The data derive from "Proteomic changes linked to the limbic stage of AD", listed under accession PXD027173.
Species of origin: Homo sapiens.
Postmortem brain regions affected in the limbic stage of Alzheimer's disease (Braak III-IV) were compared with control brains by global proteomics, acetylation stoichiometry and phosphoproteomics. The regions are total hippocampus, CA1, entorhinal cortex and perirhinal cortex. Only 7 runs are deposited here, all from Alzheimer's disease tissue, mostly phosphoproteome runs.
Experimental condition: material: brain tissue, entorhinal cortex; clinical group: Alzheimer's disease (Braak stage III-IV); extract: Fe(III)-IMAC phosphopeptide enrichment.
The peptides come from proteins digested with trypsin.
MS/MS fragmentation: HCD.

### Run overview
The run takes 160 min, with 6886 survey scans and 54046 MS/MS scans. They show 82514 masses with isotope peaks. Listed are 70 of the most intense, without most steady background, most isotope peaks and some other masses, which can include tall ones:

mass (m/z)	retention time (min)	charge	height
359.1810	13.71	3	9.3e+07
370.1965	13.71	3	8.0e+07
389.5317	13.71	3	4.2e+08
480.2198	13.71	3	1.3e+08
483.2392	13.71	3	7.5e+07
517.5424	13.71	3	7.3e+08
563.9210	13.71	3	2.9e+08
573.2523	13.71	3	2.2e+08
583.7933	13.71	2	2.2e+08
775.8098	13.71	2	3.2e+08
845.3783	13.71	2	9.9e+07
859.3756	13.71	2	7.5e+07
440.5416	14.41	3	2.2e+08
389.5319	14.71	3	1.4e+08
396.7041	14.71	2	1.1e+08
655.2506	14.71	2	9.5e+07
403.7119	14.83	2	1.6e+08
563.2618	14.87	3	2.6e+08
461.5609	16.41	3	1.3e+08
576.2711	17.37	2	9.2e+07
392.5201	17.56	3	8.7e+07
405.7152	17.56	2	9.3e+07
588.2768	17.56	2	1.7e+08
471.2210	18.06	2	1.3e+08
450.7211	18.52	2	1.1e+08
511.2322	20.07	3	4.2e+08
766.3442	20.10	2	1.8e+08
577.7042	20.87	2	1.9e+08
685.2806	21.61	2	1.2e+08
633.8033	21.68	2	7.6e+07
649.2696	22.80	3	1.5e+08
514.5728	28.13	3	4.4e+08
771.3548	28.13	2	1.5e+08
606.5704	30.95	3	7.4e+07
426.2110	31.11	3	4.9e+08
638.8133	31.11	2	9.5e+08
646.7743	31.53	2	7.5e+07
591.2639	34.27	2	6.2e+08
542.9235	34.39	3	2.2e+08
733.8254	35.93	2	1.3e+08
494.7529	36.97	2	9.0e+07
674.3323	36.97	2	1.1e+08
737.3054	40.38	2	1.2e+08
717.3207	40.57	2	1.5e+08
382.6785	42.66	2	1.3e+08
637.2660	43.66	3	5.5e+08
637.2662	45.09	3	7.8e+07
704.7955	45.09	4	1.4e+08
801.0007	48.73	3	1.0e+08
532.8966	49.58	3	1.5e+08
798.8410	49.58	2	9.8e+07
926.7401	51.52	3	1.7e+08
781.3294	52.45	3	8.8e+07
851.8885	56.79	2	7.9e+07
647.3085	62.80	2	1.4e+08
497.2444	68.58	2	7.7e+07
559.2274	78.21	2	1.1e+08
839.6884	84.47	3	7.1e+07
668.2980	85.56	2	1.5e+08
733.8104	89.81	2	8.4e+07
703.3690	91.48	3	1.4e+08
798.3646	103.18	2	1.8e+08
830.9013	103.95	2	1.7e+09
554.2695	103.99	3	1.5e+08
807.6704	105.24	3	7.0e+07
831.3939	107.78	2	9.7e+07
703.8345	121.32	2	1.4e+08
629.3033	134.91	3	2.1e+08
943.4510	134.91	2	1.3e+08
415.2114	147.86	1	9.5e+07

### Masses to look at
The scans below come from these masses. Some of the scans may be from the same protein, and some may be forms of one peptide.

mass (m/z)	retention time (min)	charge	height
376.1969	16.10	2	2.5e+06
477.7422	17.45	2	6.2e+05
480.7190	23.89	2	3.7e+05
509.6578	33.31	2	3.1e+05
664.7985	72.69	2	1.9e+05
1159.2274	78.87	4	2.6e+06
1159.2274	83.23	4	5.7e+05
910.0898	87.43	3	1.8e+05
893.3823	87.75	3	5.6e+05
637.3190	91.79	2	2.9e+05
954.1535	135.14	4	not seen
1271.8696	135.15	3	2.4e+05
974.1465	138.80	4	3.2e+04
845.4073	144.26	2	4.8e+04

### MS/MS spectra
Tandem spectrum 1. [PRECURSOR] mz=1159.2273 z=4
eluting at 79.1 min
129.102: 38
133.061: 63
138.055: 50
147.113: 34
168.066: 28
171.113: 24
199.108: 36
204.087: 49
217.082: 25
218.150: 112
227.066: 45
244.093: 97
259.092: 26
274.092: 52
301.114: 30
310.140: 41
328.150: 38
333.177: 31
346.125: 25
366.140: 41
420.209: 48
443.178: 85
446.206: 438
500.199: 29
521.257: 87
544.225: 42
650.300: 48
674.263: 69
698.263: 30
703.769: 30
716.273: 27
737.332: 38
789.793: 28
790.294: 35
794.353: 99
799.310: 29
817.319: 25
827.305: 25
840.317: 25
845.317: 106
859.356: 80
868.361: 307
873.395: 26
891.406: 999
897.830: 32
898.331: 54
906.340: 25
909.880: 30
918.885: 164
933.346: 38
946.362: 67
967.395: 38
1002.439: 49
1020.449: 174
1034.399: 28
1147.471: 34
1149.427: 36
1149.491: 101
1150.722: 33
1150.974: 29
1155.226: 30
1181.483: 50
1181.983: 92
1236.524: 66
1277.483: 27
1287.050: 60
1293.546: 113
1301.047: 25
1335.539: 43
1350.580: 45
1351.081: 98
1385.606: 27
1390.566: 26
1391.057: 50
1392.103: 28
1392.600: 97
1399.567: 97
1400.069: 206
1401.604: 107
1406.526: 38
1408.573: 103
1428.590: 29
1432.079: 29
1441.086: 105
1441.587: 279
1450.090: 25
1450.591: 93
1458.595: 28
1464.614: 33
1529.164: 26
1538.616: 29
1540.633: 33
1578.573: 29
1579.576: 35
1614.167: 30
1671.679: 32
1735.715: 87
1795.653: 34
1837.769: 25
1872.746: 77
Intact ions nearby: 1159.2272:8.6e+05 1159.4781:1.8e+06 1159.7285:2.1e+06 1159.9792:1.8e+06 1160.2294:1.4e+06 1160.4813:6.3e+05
Candidate: KLC[Carbamidomethyl]NGVNDC[Carbamidomethyl]GDNSDES[Phospho]PQQNC[Carbamidomethyl]RPRTGEENC[Carbamidomethyl]NVNNGGC[Carbamidomethyl]AQK as its M+1 isotope
Certainty: very low
Runners-up: KLC[Carbamidomethyl]NGVNDC[Carbamidomethyl]GDNSDESPQQNC[Carbamidomethyl]RPRT[Phospho]GEENC[Carbamidomethyl]NVNNGGC[Carbamidomethyl]AQK as its M+1 isotope [very low]; KLC[Carbamidomethyl]NGVNDC[Carbamidomethyl]GDNS[Phospho]DESPQQNC[Carbamidomethyl]RPRTGEENC[Carbamidomethyl]NVNNGGC[Carbamidomethyl]AQK as its M+1 isotope [very low]; KLC[Carbamidomethyl]N[Deamidated]GVNDC[Carbamidomethyl]GDNSDESPQQNC[Carbamidomethyl]RPRT[Phospho]GEENC[Carbamidomethyl]NVNNGGC[Carbamidomethyl]AQK [very low]
Identified fragments for the first candidate:
129.102 y1-H2O
147.113 y1
674.263 b12++
817.319 y15-NH3++
1335.539 y12
1385.606 y24-H2O++
1392.600 b24-H3PO4++
1441.587 b24++
1464.614 y13

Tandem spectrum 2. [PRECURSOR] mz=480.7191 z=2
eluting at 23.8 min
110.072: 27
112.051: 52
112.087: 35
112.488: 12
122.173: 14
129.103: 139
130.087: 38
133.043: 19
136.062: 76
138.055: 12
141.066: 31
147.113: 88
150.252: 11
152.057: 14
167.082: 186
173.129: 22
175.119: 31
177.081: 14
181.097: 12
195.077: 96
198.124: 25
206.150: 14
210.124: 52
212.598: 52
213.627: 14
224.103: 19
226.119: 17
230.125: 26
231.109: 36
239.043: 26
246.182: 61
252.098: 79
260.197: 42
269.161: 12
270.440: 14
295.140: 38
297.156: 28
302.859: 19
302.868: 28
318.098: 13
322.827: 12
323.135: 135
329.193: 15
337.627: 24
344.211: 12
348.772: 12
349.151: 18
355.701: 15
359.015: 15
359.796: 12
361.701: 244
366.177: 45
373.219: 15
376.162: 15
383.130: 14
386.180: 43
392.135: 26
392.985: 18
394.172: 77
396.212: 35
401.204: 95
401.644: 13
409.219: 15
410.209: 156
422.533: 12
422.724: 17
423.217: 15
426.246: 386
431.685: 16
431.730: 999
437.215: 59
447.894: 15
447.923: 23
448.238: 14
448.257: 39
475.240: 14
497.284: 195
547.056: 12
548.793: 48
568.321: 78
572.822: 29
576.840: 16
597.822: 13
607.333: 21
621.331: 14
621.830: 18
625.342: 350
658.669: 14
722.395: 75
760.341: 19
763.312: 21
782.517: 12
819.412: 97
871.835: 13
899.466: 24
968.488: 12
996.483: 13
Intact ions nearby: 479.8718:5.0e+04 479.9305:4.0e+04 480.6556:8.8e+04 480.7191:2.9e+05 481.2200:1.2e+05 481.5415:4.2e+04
Candidate: AS[Phospho]PGAAPGPR
Certainty: very high
Identified fragments:
112.087 imm. R-NH3
141.066 b2-H3PO4
175.119 y1
226.119 int. PGA
239.043 b2
295.140 b4-H3PO4
297.156 int. PGAA
329.193 y3
361.701 y8++
366.177 b5-H3PO4
396.212 y9-H3PO4++
409.219 y4-NH3
426.246 y4
431.730 parent-H3PO4++
437.215 b6-H3PO4
497.284 y5
568.321 y6
625.342 y7
722.395 y8

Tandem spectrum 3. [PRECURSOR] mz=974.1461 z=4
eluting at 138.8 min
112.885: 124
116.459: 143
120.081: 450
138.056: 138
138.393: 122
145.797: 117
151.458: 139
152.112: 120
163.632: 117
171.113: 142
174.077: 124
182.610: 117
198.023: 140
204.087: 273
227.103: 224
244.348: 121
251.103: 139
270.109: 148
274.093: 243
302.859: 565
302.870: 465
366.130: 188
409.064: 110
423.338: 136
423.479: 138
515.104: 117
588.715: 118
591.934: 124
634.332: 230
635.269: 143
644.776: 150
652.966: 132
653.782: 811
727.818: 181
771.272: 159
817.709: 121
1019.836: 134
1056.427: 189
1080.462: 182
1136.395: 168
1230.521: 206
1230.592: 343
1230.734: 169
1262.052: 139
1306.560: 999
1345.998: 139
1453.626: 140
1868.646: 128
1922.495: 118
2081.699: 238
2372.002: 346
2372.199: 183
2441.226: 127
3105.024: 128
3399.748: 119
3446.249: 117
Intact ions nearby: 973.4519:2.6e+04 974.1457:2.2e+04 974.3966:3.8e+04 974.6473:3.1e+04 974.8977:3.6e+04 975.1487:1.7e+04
Candidate: DYSPGDS[Phospho]PPGTPPAS[Phospho]PPSSAWQTFPEEDSDSPQFR
Certainty: very low
Runners-up: DYSPGDS[Phospho]PPGTPPASPPSS[Phospho]AWQTFPEEDSDSPQFR [very low]; DYSPGDS[Phospho]PPGTPPASPPS[Phospho]SAWQTFPEEDSDSPQFR [very low]
Identified fragments for the first candidate:
120.081 imm. F
251.103 a2
270.109 int. PGD
366.130 b3
634.332 y5
644.776 y11-H2O++
653.782 y11++
1056.427 b11-H3PO4
1080.462 y9
1136.395 b11-H2O
1306.560 y11
1453.626 y12

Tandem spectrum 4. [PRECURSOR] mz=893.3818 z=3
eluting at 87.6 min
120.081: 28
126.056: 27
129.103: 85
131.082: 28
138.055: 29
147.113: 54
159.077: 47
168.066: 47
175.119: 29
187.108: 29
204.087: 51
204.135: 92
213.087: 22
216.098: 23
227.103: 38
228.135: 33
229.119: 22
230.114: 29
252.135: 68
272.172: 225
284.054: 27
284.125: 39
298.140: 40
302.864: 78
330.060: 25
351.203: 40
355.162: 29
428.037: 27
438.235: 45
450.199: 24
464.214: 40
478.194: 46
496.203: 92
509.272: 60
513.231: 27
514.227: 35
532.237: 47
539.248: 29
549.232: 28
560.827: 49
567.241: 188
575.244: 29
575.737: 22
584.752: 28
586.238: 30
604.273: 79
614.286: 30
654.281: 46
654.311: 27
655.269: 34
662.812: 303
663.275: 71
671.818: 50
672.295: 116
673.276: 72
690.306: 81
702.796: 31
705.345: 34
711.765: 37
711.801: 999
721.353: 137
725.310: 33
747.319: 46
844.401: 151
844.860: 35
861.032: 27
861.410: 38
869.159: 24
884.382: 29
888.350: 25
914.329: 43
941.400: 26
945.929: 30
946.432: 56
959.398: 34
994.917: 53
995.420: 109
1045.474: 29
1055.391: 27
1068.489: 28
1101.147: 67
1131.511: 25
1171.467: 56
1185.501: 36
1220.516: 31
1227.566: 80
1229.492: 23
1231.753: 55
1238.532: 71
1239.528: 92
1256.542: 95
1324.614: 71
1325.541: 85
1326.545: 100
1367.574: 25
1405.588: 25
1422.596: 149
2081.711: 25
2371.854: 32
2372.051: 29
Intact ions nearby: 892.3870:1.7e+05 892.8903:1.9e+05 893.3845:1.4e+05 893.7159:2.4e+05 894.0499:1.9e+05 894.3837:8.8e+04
Candidate: SAASNTGTPDGPEAPPGPDAS[Phospho]PDASFGK
Certainty: very high
Identified fragments:
120.081 imm. F
129.103 y1-H2O
131.082 a2
147.113 y1
159.077 b2
187.108 y2-NH3
204.135 y2
213.087 int. PD
216.098 int. NT
227.103 int. PE
230.114 b3
252.135 int. PPG
284.125 int. GPE
298.140 int. PEA
351.203 y3
355.162 int. GPEA
438.235 y4
464.214 int. PPGPD
496.203 int. PDGPE
509.272 y5
514.227 b6-H2O
532.237 b6
567.241 int. PDGPEA
575.244 int. PDASFG
586.238 y11++
614.286 y13-H3PO4++
662.812 y14-H3PO4++
663.275 y13++
672.295 b8-H2O
673.276 b8-NH3
690.306 b8
702.796 y14-H2O++
711.801 y14++
721.353 y7
747.319 y15++
861.410 y9-H3PO4
884.382 b10-H2O
888.350 y8
941.400 b11-H2O
945.929 y20-H3PO4++
946.432 y20-H3PO4++ M+1
959.398 b11
994.917 y20++
995.420 y20++ M+1
1171.467 y11
1185.501 b13
1227.566 y13-H3PO4
1238.532 b14-H2O
1239.528 b14-H2O M+1
1256.542 b14
1324.614 y14-H3PO4
1325.541 y13
1326.545 y13 M+1
1422.596 y14

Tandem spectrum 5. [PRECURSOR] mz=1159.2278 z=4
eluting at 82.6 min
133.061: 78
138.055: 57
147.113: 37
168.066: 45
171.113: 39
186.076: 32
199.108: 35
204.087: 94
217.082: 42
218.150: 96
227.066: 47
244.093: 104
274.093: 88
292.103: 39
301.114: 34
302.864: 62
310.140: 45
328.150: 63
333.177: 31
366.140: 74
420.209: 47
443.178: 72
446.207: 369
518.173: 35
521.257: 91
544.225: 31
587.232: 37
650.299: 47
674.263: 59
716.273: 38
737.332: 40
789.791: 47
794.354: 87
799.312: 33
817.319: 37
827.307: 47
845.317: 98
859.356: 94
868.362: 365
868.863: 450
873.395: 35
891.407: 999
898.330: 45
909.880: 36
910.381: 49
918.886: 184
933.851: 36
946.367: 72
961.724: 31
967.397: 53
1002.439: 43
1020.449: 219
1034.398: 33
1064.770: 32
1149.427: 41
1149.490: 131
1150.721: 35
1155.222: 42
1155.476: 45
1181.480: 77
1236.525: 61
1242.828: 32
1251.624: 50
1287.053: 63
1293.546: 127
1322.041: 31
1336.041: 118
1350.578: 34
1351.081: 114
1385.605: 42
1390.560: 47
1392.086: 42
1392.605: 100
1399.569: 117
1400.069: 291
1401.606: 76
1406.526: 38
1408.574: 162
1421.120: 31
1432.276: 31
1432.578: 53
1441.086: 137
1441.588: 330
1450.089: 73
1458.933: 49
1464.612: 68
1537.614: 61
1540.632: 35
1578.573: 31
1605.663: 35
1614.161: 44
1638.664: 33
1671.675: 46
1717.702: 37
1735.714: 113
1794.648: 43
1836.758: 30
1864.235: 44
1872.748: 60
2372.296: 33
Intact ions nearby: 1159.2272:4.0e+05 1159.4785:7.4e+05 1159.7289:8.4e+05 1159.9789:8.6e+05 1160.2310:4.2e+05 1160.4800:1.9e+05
Candidate: KLC[Carbamidomethyl]NGVNDC[Carbamidomethyl]GDNSDESPQQNC[Carbamidomethyl]RPRT[Phospho]GEENC[Carbamidomethyl]NVNNGGC[Carbamidomethyl]AQK as its M+1 isotope
Certainty: very low
Runners-up: C[Carbamidomethyl]QQC[Carbamidomethyl]HNY[Phospho]QLC[Carbamidomethyl]QDC[Carbamidomethyl]FWRGHAGGSHSNQHQMKEYTSWK [very low]; KLC[Carbamidomethyl]NGVNDC[Carbamidomethyl]GDNSDES[Phospho]PQQNC[Carbamidomethyl]RPRTGEENC[Carbamidomethyl]NVNNGGC[Carbamidomethyl]AQK as its M+1 isotope [very low]
Identified fragments for the first candidate:
147.113 y1
674.263 b12++
817.319 y15-NH3++
1034.398 y18-NH3++
1322.041 y22++
1385.605 y24-H3PO4++
1392.605 b24-H2O++
1401.606 b24++
1464.612 y13

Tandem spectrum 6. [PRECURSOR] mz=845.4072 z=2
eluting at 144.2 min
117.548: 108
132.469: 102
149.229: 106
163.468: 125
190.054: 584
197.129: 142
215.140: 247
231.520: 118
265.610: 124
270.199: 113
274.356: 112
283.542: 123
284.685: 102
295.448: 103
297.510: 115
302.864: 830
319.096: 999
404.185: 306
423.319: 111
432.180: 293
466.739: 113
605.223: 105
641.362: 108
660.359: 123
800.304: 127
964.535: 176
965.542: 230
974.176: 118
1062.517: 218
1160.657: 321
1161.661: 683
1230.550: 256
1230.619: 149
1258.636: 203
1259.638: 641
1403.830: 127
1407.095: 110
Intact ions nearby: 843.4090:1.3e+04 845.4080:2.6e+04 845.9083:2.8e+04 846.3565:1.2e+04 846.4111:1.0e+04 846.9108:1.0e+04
Candidate: [Acetyl]-M[Oxidation]EIPVPVQPS[Phospho]WLR
Certainty: high
Identified fragments:
190.054 b1
319.096 b2
404.185 a3
432.180 b3
964.535 y8-H3PO4
1062.517 y8
1160.657 y10-H3PO4
1258.636 y10

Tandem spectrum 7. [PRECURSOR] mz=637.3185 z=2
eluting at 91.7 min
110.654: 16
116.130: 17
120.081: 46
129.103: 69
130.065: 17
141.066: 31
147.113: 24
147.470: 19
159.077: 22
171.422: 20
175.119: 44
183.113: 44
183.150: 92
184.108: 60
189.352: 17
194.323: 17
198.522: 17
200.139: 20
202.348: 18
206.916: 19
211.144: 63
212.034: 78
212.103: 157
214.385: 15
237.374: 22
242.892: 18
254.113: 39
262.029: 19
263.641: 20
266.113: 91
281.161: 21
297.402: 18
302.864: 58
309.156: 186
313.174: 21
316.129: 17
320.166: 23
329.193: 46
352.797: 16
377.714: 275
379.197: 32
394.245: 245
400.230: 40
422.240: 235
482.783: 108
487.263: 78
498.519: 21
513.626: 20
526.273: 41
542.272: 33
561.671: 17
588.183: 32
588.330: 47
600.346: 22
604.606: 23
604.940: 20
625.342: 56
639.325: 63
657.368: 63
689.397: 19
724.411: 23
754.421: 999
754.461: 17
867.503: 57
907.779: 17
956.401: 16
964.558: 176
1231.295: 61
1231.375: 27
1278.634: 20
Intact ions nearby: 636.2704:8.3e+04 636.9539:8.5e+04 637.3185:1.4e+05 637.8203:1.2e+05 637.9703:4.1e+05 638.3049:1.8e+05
Candidate: AS[Phospho]APLPGLSAPGR
Certainty: very high
Identified fragments:
141.066 b2-H3PO4
159.077 int. SA
175.119 y1
183.150 int. PL-CO
211.144 int. PL
212.103 b3-H3PO4
309.156 b4-H3PO4
329.193 y3
377.714 y8++
400.230 y4
422.240 b5-H3PO4
482.783 y10++
487.263 y5
588.330 parent-H3PO4++
600.346 y6
657.368 y7
689.397 b8-H3PO4
754.421 y8
867.503 y9
964.558 y10

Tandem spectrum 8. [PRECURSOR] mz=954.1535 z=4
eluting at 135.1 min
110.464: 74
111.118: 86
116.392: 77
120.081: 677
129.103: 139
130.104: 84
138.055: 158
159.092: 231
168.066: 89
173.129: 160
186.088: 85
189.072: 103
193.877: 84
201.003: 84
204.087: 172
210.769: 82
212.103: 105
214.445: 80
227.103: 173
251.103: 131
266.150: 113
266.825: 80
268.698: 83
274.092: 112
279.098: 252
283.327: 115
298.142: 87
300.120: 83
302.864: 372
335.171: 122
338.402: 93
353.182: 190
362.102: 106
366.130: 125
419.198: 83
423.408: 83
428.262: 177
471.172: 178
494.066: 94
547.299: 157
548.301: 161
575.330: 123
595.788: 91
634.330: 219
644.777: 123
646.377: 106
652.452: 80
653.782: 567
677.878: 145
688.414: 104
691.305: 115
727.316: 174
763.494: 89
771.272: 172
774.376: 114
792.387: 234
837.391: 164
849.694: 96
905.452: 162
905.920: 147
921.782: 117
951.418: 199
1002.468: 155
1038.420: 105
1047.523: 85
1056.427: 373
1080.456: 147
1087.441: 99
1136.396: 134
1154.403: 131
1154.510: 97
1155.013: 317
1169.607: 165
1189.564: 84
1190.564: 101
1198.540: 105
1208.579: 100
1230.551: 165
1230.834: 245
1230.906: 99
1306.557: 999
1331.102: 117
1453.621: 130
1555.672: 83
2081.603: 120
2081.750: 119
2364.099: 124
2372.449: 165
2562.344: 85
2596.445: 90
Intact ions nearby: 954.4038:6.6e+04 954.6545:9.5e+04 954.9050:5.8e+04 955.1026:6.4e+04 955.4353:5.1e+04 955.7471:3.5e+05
Candidate: DYSPGDS[Phospho]PPGTPPASPPSSAWQTFPEEDSDSPQFR
Certainty: high
Identified fragments:
120.081 imm. F
159.092 imm. W
251.103 a2
266.150 int. PPA
279.098 b2
300.120 int. DSP
353.182 int. PPGT
366.130 b3
471.172 int. PEED
547.299 y4
634.330 y5
644.777 y11-H2O++
653.782 y11++
727.316 y12++
951.418 y8
1056.427 b11-H3PO4
1080.456 y9
1136.396 b11-H2O
1154.403 b11
1154.510 y20++
1306.557 y11
1453.621 y12

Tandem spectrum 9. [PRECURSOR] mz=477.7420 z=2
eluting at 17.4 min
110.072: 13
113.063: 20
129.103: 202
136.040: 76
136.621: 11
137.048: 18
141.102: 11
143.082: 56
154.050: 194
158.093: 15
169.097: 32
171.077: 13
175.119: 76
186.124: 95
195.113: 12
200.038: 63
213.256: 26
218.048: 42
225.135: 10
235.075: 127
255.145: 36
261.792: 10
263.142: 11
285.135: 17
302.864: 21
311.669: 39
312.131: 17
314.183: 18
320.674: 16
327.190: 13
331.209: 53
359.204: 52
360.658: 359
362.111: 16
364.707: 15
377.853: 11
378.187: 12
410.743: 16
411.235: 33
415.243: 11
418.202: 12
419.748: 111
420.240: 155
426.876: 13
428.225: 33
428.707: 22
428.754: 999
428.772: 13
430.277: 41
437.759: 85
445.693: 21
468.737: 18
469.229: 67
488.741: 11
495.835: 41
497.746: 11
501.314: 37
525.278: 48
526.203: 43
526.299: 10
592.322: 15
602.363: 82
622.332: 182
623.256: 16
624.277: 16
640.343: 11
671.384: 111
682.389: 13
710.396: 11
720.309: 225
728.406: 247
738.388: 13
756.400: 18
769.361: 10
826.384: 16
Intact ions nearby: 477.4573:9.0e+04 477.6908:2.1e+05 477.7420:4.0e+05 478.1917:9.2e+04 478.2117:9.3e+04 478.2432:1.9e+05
Candidate: KGS[Phospho]TAVGVR
Certainty: very high
Identified fragments:
158.093 y1-NH3
169.097 b2-NH3
175.119 y1
186.124 b2
255.145 b3-H3PO4
314.183 y3-NH3
331.209 y3
364.707 y8-H3PO4++
428.754 parent-H3PO4++
430.277 y4
468.737 parent-H2O++
469.229 parent-NH3++
501.314 y5
526.299 b6-H3PO4
602.363 y6
624.277 b6
671.384 y7-H3PO4
682.389 b8-H3PO4
728.406 y8-H3PO4
769.361 y7
826.384 y8

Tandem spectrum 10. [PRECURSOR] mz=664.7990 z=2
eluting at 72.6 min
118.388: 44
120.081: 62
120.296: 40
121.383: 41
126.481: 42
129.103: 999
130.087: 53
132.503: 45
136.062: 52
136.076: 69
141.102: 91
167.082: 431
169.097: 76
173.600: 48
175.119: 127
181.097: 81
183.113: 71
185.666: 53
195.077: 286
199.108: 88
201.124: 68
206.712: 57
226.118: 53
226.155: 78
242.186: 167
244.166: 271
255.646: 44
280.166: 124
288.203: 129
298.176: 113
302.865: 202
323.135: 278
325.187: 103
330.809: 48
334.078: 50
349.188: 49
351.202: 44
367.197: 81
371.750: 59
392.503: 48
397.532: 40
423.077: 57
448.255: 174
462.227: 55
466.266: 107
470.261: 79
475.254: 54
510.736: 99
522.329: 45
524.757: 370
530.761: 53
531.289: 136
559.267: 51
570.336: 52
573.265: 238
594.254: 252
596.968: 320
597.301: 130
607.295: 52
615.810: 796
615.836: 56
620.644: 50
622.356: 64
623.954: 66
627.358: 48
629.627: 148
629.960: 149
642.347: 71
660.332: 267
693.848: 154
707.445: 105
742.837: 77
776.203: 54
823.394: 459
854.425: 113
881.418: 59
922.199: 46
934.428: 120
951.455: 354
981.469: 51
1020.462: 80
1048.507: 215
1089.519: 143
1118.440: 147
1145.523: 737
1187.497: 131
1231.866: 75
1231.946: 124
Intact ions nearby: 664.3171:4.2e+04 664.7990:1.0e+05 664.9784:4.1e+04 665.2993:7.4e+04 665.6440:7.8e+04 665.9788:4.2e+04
Candidate: LS[Phospho]PQYENEIR
Certainty: very high
Identified fragments:
136.076 imm. Y
175.119 y1
183.113 b2-H3PO4
280.166 b3-H3PO4
288.203 y2
524.757 y8++
531.289 y4
559.267 y9-H3PO4++
615.810 parent-H3PO4++
660.332 y5
823.394 y6
934.428 y7-NH3
951.455 y7
1048.507 y8

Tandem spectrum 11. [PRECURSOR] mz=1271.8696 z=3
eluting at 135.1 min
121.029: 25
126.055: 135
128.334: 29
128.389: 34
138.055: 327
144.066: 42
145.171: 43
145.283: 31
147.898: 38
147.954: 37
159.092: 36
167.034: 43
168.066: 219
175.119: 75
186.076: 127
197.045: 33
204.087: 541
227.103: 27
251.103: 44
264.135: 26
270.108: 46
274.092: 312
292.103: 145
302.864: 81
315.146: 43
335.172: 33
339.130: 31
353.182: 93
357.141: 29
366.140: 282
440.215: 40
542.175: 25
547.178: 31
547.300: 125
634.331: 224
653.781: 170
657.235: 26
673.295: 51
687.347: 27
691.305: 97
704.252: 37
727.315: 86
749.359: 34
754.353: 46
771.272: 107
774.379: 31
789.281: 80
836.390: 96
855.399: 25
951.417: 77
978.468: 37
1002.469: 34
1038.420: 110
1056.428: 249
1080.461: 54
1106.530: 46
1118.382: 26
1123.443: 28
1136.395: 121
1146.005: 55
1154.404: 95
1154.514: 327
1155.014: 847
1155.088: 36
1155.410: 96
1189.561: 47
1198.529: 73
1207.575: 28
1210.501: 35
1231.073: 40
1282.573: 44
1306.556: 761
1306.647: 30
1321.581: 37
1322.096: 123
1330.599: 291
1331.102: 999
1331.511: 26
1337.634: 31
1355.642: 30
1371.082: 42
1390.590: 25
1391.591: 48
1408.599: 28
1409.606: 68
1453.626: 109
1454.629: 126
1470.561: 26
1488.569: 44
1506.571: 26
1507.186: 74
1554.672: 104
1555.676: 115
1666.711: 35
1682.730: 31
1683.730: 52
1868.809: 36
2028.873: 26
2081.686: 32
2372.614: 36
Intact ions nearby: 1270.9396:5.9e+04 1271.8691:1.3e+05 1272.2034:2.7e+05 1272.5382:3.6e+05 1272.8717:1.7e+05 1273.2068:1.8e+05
The same neutral mass as scan 8, in a different charge state and at about the same time. Shared peaks include scan 8's y5, y8, y9, y11, y11++, y12, y12++ and y20++.
Candidate: DYSPGDS[Phospho]PPGTPPASPPSSAWQTFPEEDSDSPQFR
Certainty: moderate
Runners-up: DYS[Phospho]PGDSPPGTPPASPPSSAWQTFPEEDSDSPQFR [very low]
Identified fragments for the first candidate:
159.092 imm. W
175.119 y1
251.103 a2
270.108 int. PGD
353.182 int. PPGT
357.141 int. SPGD
440.215 int. PPSSA
547.300 y4
634.331 y5
653.781 y11++
704.252 b7-H3PO4
727.315 y12++
749.359 y6
836.390 y7
951.417 y8
1056.428 b11-H3PO4
1080.461 y9
1136.395 b11-H2O
1146.005 y20-NH3++
1154.404 b11
1154.514 y20++
1155.014 y20++ M+1
1306.556 y11
1321.581 b14-H3PO4
1322.096 y24-NH3++
1330.599 y24++
1408.599 b15-H3PO4
1453.626 y12
1454.629 y12 M+1
1488.569 b15-H2O
1506.571 b15
1554.672 y13
1555.676 y13 M+1
1682.730 y14
1683.730 y14 M+1
1868.809 y15

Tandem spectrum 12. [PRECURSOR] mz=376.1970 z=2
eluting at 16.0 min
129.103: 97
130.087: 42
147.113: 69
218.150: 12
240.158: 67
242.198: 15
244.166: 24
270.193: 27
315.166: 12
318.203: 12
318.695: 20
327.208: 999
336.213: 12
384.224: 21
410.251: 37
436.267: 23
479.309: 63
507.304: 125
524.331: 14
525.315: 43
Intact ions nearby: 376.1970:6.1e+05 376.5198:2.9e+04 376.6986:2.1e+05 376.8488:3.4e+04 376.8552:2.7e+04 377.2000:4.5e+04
Candidate: no peptide assigned

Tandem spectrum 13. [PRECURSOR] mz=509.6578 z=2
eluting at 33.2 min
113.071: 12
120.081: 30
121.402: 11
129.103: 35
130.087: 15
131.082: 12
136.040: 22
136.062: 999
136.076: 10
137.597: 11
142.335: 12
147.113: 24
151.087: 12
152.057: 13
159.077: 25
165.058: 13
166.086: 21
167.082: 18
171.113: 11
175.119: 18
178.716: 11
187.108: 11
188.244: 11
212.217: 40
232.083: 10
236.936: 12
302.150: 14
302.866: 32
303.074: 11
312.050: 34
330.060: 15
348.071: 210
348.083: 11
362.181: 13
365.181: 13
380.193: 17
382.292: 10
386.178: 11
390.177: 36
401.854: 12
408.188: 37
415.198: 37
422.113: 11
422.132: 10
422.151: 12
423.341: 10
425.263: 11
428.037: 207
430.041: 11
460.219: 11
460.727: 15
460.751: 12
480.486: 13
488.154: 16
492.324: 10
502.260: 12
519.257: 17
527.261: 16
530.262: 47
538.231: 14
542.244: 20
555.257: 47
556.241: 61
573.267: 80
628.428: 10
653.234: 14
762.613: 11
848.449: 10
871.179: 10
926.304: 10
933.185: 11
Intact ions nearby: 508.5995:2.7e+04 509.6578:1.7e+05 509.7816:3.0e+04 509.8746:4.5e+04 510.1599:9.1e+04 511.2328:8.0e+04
Candidate: unassigned

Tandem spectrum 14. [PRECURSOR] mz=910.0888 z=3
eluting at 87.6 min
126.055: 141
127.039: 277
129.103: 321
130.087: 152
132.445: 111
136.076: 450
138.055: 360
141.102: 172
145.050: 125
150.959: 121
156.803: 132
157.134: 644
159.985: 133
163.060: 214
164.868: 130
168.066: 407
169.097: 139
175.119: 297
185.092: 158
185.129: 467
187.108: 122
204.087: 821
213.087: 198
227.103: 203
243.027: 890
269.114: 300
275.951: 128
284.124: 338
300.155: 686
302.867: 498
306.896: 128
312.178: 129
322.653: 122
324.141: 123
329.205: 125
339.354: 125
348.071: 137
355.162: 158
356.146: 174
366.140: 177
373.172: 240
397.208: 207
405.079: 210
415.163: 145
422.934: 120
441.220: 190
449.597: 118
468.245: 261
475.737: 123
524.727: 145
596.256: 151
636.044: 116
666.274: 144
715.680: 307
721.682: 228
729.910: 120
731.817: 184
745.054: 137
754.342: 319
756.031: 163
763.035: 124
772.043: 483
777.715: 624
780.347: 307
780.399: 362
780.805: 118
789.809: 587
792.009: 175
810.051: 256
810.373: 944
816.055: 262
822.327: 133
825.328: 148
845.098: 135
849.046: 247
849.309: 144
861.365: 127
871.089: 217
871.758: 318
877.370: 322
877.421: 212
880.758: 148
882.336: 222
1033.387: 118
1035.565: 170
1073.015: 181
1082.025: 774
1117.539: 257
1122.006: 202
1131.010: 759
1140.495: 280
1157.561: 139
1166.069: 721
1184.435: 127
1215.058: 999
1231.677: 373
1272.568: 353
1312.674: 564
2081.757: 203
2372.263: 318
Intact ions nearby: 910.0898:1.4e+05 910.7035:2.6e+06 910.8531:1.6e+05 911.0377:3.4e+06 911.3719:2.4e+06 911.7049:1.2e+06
Candidate: ALDPAPLARPS[Phospho]PAGSAQTS[Phospho]PELEHR
Certainty: moderate
Runners-up: ALDPAPLARPS[Phospho]PAGSAQT[Phospho]SPELEHR [very low]
Identified fragments for the first candidate:
157.134 a2
175.119 y1
185.129 b2
284.124 int. DPA
300.155 b3
312.178 y2
397.208 b4
441.220 y3
468.245 b5
475.737 y8-H3PO4++
524.727 y8++
731.817 y13++
780.347 y14++
780.399 y6
810.373 y22+++
877.421 parent-H3PO4+++
1082.025 y20-H3PO4++
1117.539 y21-H3PO4++
1122.006 y20-H2O++
1131.010 y20++
1166.069 y22-H3PO4++
1215.058 y22++
1272.568 y23++

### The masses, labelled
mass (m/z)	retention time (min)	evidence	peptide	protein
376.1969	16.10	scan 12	unknown	-
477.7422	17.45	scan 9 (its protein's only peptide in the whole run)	KGS[Phospho]TAVGVR	PSMA7 (rests on one peptide)
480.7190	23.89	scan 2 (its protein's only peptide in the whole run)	AS[Phospho]PGAAPGPR	LRRC75A (rests on one peptide)
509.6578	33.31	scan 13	unknown	-
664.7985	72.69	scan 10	LS[Phospho]PQYENEIR	TBC1D4
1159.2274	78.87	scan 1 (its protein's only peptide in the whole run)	KLC[Carbamidomethyl]NGVNDC[Carbamidomethyl]GDNSDES[Phospho]PQQNC[Carbamidomethyl]RPRTGEENC[Carbamidomethyl]NVNNGGC[Carbamidomethyl]AQK as its M+1 isotope (only a guess)	LRP4, if the peptide is right (rests on one peptide)
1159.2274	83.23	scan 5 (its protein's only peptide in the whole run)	KLC[Carbamidomethyl]NGVNDC[Carbamidomethyl]GDNSDESPQQNC[Carbamidomethyl]RPRT[Phospho]GEENC[Carbamidomethyl]NVNNGGC[Carbamidomethyl]AQK as its M+1 isotope (only a guess)	LRP4, if the peptide is right (rests on one peptide)
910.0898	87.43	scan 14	ALDPAPLARPS[Phospho]PAGSAQTS[Phospho]PELEHR (site uncertain)	TMEM266
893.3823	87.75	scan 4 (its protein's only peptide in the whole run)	SAASNTGTPDGPEAPPGPDAS[Phospho]PDASFGK	PITPNM1 (rests on one peptide)
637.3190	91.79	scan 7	AS[Phospho]APLPGLSAPGR	HSPB6
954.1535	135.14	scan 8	DYSPGDS[Phospho]PPGTPPASPPSSAWQTFPEEDSDSPQFR	TBC1D4
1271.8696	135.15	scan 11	DYSPGDS[Phospho]PPGTPPASPPSSAWQTFPEEDSDSPQFR (site uncertain)	TBC1D4
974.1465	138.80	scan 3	DYSPGDS[Phospho]PPGTPPAS[Phospho]PPSSAWQTFPEEDSDSPQFR (only a guess)	TBC1D4, if the peptide is right
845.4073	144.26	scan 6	[Acetyl]-M[Oxidation]EIPVPVQPS[Phospho]WLR	HSPB6

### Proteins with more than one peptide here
- Scans 6 and 7: 2 peptides of Heat shock protein beta-6 (HSPB6, O14558). These scans cover residues 1-13 and 15-27 of its 160 residues.
- Scans 8, 10 and 11: 2 peptides of TBC1 domain family member 4 (TBC1D4, O60343). These scans cover residues 603-637 and 724-733 of its 1298 residues. Scan 3 may belong here too.